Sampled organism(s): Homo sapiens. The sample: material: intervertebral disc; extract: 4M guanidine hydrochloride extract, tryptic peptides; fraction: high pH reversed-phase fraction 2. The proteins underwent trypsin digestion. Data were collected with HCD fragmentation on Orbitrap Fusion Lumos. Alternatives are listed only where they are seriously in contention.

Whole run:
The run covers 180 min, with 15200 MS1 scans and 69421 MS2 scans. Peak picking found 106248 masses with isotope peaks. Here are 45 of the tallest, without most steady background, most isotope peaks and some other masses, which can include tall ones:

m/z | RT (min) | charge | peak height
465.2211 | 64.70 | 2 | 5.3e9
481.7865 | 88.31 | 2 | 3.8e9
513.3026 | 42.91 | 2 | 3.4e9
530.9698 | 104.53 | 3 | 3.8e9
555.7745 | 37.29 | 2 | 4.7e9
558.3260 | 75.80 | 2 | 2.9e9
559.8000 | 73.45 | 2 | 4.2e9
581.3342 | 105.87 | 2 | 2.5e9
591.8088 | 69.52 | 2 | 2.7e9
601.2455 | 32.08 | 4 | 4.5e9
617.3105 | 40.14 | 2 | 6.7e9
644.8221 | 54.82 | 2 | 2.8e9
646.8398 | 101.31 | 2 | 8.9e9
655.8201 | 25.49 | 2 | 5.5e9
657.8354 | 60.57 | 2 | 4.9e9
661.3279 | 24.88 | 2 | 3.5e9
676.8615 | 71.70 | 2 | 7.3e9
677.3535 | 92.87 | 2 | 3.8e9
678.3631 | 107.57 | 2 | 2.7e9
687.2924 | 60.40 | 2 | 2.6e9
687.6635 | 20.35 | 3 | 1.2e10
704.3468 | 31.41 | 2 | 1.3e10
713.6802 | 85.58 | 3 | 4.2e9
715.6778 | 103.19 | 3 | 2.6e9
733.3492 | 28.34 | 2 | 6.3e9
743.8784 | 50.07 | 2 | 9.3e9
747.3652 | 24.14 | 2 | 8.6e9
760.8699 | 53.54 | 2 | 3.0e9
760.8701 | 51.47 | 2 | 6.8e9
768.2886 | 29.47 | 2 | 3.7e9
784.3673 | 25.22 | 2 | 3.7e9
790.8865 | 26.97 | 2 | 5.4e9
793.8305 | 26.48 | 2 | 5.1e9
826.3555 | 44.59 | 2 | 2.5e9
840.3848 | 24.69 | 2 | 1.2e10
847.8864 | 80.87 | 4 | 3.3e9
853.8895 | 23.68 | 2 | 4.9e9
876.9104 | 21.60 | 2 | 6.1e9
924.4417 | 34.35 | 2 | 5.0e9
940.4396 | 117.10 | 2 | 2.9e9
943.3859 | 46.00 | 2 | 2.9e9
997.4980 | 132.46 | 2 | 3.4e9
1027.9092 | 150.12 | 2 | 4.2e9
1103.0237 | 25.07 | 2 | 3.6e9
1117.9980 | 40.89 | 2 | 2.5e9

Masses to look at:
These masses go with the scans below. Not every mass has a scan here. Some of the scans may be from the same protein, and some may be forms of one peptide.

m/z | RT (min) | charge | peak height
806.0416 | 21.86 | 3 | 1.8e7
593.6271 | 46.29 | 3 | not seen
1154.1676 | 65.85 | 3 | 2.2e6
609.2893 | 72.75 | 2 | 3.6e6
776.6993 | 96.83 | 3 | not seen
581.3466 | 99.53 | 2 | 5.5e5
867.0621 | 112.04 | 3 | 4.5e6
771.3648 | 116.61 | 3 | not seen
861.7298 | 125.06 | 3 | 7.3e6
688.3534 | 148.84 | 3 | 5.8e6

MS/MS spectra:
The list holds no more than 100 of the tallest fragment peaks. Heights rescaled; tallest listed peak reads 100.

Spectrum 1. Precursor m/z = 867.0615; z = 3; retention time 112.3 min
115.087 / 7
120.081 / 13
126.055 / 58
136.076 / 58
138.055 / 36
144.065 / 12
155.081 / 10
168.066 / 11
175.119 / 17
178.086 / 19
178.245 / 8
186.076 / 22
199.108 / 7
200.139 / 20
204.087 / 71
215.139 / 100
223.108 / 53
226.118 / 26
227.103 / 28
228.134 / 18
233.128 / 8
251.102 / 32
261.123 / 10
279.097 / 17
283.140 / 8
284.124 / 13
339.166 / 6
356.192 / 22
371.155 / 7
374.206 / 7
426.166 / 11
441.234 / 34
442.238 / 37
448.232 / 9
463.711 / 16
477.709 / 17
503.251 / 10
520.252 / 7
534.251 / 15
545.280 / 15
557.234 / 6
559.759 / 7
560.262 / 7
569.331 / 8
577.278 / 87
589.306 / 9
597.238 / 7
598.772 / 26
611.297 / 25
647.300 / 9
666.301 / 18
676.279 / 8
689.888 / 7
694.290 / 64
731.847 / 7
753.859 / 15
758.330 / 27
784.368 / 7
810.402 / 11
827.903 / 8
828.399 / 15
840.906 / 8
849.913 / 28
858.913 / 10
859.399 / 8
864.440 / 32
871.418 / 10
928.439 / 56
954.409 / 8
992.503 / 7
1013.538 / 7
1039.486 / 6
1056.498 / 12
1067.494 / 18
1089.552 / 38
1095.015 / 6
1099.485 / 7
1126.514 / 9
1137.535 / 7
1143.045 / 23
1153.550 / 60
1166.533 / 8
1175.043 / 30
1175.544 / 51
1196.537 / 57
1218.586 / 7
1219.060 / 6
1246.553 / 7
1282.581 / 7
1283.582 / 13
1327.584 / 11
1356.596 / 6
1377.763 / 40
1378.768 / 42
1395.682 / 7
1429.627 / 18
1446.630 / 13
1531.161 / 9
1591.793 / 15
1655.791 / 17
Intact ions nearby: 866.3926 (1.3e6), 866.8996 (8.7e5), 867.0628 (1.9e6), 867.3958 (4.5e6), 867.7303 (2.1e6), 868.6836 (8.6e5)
Possible identities: {"YSPGESWHPYLEPQGLM[+15.9949]YC[+57.0215]LR": "confident, 99%"}
Fragment assignments: y1 at 175.119, y3 at 448.232, y4 at 611.297, y5 at 758.330, y6 at 871.418, y7 at 928.439, y8 at 1056.498, y9 at 1153.550, y9^2 at 577.278, y10 at 1282.581, y11 at 1395.682, y13 at 1655.791, y13^2 at 828.399, y18^2 at 1126.514, y19^2 at 1175.043, b2 at 251.102, b12 at 1446.630, y5-NH3^2 at 371.155, y7-CH4SO at 864.440, y8-CH4SO at 992.503, y9-CH4SO at 1089.552, y9-CH4SO^2 at 545.280, y10-CH4SO at 1218.586, y13-CH4SO at 1591.793, y19-CH4SO^2 at 1143.045, y19-NH3^2 at 1166.533, a2 at 223.108, internal PQG at 283.140, internal PGE at 284.124, internal PYL at 374.206, internal PYLE at 503.251, internal PGESW at 557.234, internal PGESWH at 694.290, immonium Y at 136.076, y19^2 isotope at 1175.544

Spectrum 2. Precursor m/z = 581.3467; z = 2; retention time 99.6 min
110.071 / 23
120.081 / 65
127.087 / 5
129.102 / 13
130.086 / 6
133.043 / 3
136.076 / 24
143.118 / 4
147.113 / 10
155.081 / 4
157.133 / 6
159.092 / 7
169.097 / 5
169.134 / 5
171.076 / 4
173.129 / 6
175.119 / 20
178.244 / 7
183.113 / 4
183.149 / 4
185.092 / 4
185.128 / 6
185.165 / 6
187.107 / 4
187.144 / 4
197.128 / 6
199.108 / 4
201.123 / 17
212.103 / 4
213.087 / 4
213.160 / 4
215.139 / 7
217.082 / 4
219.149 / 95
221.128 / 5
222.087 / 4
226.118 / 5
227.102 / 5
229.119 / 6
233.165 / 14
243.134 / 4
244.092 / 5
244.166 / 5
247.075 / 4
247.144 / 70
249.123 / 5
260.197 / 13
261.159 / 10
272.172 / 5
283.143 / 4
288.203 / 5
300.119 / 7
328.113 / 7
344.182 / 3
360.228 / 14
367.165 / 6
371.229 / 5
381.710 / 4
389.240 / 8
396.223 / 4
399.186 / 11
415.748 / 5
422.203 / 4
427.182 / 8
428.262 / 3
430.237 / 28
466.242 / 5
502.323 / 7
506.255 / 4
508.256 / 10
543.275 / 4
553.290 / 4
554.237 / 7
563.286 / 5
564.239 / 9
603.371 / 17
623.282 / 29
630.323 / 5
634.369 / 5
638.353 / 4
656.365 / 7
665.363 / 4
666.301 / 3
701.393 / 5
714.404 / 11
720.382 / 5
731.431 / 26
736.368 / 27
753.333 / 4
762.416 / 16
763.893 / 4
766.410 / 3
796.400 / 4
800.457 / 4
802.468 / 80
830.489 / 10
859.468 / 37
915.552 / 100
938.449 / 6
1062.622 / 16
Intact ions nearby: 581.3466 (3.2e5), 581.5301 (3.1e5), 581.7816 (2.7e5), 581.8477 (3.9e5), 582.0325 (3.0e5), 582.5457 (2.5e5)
Possible identities: {"VFLAQTLELK": "confident, 99%"}
Fragment assignments: y1 at 147.113, y2 at 260.197, y3 at 389.240, y4 at 502.323, y5 at 603.371, y6 at 731.431, y7 at 802.468, y8 at 915.552, y9 at 1062.622, b2 at 247.144, b3 at 360.228, y1-H2O at 129.102, y1-NH3 at 130.086, y3-H2O at 371.229, y6-NH3 at 714.404, a2 at 219.149, internal LA-CO at 157.133, internal LA at 185.128, internal TL-CO at 187.144, internal TL-H2O at 197.128, internal TL at 215.139, internal FL-CO at 233.165, internal LE at 243.134, internal FL at 261.159, internal TLE at 344.182, immonium F at 120.081

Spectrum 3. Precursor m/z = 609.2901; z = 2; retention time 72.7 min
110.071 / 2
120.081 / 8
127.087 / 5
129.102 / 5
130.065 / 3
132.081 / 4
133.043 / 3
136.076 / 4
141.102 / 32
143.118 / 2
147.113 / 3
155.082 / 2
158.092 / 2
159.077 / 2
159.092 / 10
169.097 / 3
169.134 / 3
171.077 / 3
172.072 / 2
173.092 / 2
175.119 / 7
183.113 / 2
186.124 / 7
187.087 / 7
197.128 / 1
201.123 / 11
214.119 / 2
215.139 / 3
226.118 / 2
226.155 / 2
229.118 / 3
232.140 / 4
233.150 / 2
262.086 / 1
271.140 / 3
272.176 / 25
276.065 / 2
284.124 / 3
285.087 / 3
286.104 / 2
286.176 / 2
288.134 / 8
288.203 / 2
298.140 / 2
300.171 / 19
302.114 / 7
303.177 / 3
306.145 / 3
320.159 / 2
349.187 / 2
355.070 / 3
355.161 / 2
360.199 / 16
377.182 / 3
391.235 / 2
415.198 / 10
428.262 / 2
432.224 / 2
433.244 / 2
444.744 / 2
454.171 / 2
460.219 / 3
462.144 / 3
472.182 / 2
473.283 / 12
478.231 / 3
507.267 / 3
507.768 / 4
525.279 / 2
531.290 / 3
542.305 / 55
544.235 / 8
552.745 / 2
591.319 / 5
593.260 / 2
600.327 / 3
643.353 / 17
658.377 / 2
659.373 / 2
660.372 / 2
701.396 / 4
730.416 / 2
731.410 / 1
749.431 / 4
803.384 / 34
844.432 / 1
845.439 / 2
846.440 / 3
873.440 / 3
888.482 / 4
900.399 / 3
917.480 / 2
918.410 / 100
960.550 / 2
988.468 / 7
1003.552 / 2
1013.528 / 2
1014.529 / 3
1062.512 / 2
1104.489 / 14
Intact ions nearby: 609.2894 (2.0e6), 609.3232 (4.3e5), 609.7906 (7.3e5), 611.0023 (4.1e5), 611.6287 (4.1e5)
Possible identities: unidentified

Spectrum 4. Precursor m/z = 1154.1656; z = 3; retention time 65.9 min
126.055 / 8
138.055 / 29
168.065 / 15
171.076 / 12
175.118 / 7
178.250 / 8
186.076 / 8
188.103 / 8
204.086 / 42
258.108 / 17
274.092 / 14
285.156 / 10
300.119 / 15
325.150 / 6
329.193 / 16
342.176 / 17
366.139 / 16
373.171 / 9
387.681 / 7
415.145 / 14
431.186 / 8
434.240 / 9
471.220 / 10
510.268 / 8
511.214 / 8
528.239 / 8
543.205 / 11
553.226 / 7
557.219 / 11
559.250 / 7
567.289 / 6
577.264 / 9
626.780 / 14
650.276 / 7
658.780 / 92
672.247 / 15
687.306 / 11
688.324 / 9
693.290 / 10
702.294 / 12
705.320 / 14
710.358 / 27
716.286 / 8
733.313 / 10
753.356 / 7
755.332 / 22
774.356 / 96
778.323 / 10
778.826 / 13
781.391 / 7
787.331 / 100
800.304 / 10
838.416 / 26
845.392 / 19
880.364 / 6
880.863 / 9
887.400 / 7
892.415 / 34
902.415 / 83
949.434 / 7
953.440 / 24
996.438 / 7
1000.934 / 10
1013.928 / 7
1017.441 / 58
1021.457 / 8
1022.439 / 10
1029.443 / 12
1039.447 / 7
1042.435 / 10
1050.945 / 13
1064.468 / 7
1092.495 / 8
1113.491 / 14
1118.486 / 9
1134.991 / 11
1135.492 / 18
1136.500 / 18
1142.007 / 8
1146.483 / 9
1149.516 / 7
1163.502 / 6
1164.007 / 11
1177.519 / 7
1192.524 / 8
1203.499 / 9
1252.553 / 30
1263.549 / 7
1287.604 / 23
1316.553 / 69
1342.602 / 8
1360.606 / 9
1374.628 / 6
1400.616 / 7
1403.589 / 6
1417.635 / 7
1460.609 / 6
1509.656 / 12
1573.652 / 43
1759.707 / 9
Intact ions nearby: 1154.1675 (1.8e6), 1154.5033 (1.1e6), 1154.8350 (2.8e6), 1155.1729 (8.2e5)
Possible identities: no reliable match

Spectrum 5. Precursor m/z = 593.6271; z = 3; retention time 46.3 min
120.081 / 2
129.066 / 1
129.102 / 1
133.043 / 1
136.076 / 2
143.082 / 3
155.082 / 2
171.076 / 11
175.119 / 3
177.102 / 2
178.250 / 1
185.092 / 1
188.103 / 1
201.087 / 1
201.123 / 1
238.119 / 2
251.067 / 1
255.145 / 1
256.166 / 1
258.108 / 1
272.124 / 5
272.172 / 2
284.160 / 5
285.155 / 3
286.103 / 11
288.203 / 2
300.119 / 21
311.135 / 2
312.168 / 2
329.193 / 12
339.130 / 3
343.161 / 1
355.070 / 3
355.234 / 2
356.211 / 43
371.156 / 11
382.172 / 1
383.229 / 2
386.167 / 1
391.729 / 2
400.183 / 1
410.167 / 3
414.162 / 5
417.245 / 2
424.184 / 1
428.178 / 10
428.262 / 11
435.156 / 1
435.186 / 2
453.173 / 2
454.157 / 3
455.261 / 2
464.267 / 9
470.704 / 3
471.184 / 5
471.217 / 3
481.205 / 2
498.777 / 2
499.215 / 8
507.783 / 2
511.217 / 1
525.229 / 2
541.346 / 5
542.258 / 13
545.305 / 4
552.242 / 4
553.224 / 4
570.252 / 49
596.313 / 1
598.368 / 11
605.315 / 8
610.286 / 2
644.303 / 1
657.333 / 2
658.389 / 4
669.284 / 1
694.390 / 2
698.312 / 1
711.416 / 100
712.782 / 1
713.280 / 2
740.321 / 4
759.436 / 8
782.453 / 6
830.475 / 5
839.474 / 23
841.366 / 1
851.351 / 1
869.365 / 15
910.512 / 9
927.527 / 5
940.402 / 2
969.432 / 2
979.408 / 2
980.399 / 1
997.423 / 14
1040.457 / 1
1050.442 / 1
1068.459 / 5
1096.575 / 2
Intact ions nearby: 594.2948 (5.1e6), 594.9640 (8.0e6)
Possible identities: no peptide assigned

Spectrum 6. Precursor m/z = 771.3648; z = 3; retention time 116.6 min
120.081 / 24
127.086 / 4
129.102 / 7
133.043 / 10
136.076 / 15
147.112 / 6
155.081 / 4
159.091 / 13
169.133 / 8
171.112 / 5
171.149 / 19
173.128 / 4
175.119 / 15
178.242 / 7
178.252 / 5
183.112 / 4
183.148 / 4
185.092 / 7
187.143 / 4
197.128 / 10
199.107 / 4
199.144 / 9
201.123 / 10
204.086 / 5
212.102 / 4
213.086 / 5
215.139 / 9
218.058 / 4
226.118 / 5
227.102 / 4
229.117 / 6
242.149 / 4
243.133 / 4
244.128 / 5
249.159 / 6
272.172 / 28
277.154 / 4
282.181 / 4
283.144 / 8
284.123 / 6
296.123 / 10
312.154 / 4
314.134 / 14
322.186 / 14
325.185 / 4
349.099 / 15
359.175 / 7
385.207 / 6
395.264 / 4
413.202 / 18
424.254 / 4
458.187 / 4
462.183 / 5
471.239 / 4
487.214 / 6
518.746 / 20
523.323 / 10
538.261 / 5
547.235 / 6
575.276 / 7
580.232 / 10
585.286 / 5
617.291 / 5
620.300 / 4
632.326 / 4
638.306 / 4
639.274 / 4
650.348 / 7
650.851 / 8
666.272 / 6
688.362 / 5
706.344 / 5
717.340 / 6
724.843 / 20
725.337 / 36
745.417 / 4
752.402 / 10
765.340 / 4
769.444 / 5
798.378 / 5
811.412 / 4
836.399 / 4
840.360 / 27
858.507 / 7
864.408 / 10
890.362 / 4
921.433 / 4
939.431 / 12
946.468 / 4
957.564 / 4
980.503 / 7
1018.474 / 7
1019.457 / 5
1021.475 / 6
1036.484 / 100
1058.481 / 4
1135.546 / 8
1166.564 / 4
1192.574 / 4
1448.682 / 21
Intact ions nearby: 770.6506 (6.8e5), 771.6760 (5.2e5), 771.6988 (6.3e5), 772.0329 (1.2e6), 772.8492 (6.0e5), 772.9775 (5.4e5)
Possible identities: {"VVC[+57.0215]GMLGFPSEVPVDSHYYR": "confident, 99%"}
Fragment assignments: y1 at 175.119, y4 at 638.306, y5 at 725.337, y6 at 840.360, y7 at 939.431, y8 at 1036.484, y8^2 at 518.746, y9 at 1135.546, y12 at 1448.682, y12^2 at 724.843, y13^2 at 798.378, b2 at 199.144, b3 at 359.175, b5 at 547.235, b7 at 717.340, b8 at 864.408, y8-H2O at 1018.474, y8-NH3 at 1019.457, a2 at 171.149, internal VP-CO at 169.133, internal LG at 171.112, internal PS at 185.092, internal VP at 197.128, internal EV-CO at 201.123, internal C[+57.0215]G at 218.058, internal EV at 229.117, internal PSE-H2O at 296.123, internal PVD at 312.154, internal PSE at 314.134, internal C[+57.0215]GM at 349.099, internal PSEV at 413.202, internal C[+57.0215]GML at 462.183, immonium F at 120.081, immonium C(cam) at 133.043, immonium Y at 136.076

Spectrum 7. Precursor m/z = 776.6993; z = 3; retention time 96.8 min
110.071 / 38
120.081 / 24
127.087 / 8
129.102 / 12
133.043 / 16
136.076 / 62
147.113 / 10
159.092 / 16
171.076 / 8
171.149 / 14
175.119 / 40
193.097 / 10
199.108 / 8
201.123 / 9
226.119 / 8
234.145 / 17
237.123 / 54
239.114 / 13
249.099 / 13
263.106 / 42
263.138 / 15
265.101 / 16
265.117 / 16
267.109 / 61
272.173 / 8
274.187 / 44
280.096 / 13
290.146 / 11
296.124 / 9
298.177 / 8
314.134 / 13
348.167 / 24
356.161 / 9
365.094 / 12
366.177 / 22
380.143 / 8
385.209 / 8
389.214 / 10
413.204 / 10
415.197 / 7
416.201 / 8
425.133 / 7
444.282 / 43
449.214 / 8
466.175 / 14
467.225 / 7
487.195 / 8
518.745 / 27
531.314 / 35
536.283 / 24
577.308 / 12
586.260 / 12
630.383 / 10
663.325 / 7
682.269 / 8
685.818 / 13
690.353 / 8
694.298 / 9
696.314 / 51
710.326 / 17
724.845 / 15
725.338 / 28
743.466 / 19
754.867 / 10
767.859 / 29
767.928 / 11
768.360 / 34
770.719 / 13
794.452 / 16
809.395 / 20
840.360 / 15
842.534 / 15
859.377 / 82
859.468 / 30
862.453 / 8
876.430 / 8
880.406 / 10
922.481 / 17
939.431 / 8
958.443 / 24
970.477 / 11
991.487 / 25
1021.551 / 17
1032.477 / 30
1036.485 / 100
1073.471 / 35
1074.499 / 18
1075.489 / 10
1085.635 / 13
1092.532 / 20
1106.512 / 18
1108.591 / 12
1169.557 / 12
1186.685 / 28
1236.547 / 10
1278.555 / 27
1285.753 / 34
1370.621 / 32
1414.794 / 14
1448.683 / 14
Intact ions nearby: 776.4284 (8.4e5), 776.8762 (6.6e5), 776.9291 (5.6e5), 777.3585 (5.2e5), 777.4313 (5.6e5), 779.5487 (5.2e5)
Relative to scan 6, the neutral mass is about 16.00 Da heavier. The peaks in common include scan 6's y1, y5, y6, y7, y8, y8^2, y12 and y12^2. Shifted by that mass: scan 6's b8 to 880.406.
Possible identities: {"VVC[+57.0215]GM[+15.9949]LGFPSEVPVDSHYYR": "fairly confident, 90%"}
Fragment assignments: y1 at 175.119, y5 at 725.338, y6 at 840.360, y7 at 939.431, y8 at 1036.485, y8^2 at 518.745, y12 at 1448.683, y12^2 at 724.845, b4 at 416.201, b8 at 880.406, a2 at 171.149, internal PSE-H2O at 296.124, internal PSE at 314.134, internal C[+57.0215]GM[+15.9949] at 365.094, internal PSEV at 413.204, immonium H at 110.071, immonium F at 120.081, immonium C(cam) at 133.043, immonium Y at 136.076

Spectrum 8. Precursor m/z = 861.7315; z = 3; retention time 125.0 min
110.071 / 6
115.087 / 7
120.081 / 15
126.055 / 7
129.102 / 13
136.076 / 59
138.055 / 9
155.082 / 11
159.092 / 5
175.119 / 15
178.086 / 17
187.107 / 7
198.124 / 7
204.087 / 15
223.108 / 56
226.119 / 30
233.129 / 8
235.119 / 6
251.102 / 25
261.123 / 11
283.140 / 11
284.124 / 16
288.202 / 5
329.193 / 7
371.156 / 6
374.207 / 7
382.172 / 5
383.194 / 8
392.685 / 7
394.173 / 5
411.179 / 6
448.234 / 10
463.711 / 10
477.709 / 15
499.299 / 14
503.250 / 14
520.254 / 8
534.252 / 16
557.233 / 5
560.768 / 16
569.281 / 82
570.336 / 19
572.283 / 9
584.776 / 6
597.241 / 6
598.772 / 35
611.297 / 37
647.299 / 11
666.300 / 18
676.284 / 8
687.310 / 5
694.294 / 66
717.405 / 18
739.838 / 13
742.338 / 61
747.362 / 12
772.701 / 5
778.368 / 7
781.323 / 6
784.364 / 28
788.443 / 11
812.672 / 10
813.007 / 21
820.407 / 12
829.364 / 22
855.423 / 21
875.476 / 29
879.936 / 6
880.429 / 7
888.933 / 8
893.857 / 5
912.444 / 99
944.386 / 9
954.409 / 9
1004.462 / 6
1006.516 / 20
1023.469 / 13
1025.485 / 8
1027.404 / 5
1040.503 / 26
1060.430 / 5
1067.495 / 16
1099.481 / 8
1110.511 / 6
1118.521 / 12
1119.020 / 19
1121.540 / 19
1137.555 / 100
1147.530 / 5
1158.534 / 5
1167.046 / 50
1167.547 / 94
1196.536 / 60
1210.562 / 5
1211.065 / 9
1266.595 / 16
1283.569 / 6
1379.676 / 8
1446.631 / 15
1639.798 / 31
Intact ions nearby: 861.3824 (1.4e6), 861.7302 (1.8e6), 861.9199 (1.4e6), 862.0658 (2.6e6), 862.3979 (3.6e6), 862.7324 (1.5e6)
Relative to scan 1, this peptide measures about 15.99 Da lighter. Shared peaks include scan 1's b2, b12, y1, y3 and y4. Shifted by that mass: that scan's y5 to 742.338, y6 to 855.423, y7 to 912.444, y8 to 1040.503, y9 to 1137.555.
Possible identities: {"YSPGESWHPYLEPQGLMYC[+57.0215]LR": "confident, 99%"}
Fragment assignments: y1 at 175.119, y2 at 288.202, y3 at 448.234, y4 at 611.297, y5 at 742.338, y6 at 855.423, y7 at 912.444, y8 at 1040.503, y9 at 1137.555, y9^2 at 569.281, y10 at 1266.595, y11 at 1379.676, y13 at 1639.798, y13^2 at 820.407, y14^2 at 888.933, y16^2 at 1025.485, y18^2 at 1118.521, y19^2 at 1167.046, y19^3 at 778.368, y20^2 at 1210.562, b2 at 251.102, b8 at 944.386, b12 at 1446.631, y8-NH3 at 1023.469, y9-NH3^2 at 560.768, y19-NH3^2 at 1158.534, a2 at 223.108, internal PG at 155.082, internal PQ-CO at 198.124, internal PQ at 226.119, internal PY-CO at 233.129, internal HP at 235.119, internal PY at 261.123, internal PQG at 283.140, internal PGE at 284.124, internal SPGE at 371.156, internal PYL at 374.207, internal SWH at 411.179, internal PYLE at 503.250, internal PGESW at 557.233, internal PGESWH at 694.294, immonium H at 110.071, immonium Y at 136.076, immonium W at 159.092, y18^2 isotope at 1119.020, y19^2 isotope at 1167.547, y20^2 isotope at 1211.065

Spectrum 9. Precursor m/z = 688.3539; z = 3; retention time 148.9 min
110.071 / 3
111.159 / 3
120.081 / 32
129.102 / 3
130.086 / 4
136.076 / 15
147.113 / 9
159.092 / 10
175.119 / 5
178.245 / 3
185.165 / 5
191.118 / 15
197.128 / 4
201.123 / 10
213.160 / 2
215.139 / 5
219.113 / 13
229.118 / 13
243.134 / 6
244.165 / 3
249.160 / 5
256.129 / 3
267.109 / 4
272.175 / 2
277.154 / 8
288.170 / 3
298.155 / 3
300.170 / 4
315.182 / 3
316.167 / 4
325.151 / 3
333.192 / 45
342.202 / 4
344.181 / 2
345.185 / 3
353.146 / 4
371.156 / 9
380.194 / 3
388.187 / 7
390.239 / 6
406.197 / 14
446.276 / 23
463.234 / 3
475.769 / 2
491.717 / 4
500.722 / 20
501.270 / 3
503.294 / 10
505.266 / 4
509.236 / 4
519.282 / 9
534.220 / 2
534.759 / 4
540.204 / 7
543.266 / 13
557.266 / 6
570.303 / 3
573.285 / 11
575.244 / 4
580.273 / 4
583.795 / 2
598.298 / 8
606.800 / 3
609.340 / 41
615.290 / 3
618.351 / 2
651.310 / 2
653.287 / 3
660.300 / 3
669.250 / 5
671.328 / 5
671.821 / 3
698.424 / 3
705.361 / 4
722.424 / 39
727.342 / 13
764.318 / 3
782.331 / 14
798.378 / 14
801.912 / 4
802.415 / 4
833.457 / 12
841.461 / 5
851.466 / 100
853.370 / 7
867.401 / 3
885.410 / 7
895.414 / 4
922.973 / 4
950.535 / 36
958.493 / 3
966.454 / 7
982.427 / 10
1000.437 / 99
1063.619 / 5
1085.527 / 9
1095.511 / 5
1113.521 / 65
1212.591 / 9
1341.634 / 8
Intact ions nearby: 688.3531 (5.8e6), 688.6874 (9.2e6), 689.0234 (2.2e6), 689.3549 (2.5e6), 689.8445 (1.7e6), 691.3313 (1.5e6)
Possible identities: {"FALEHEASDLVEIYLWK": "confident, 99%"}
Fragment assignments: y1 at 147.113, y2 at 333.192, y3 at 446.276, y4 at 609.340, y5 at 722.424, y6 at 851.466, y7 at 950.535, y7^2 at 475.769, y8 at 1063.619, y13^2 at 801.912, y15^2 at 922.973, y16^2 at 958.493, b2 at 219.113, b5 at 598.298, b6 at 727.342, b7 at 798.378, b8 at 885.410, b9 at 1000.437, b9^2 at 500.722, b10 at 1113.521, b10^2 at 557.266, b11 at 1212.591, b11^2 at 606.800, b12 at 1341.634, y1-H2O at 129.102, y1-NH3 at 130.086, y2-H2O at 315.182, y2-NH3 at 316.167, y6-H2O at 833.457, b8-H2O at 867.401, b9-H2O at 982.427, b9-H2O^2 at 491.717, b10-H2O at 1095.511, a2 at 191.118, a5 at 570.303, a10 at 1085.527, internal LV-CO at 185.165, internal DL-CO at 201.123, internal LV at 213.160, internal LE-CO at 215.139, internal DL at 229.118, internal LE at 243.134, internal IY-CO at 249.160, internal EH at 267.109, internal LW-CO at 272.175, internal IY at 277.154, internal LW at 300.170, internal LVE at 342.202, internal LEH at 380.194, internal EIY-H2O at 388.187, internal IYL at 390.239, internal EIY at 406.197, internal YLW at 463.234, internal VEIY at 505.266, internal LEHE at 509.236, internal EIYL at 519.282, immonium H at 110.071, immonium F at 120.081, immonium Y at 136.076, immonium W at 159.092, y13^2 isotope at 802.415

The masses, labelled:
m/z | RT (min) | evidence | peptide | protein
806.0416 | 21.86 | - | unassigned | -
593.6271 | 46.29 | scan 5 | unassigned | -
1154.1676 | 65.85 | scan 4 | unassigned | -
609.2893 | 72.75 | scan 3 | unassigned | -
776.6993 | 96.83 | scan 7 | VVC[+57.0215]GM[+15.9949]LGFPSEVPVDSHYYR | LOXL4
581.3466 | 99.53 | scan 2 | VFLAQTLELK | CHRDL2
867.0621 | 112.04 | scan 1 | YSPGESWHPYLEPQGLM[+15.9949]YC[+57.0215]LR | CHRDL2
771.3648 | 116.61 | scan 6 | VVC[+57.0215]GMLGFPSEVPVDSHYYR | LOXL4
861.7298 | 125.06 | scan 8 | YSPGESWHPYLEPQGLMYC[+57.0215]LR | CHRDL2
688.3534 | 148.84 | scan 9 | FALEHEASDLVEIYLWK | CHRDL2

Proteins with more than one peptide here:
- Scans 1, 2, 8 and 9: 3 peptides of Chordin-like protein 2 (CHRDL2, Q6WN34). These scans cover residues 40-60, 354-370 and 409-418 of its 429 residues.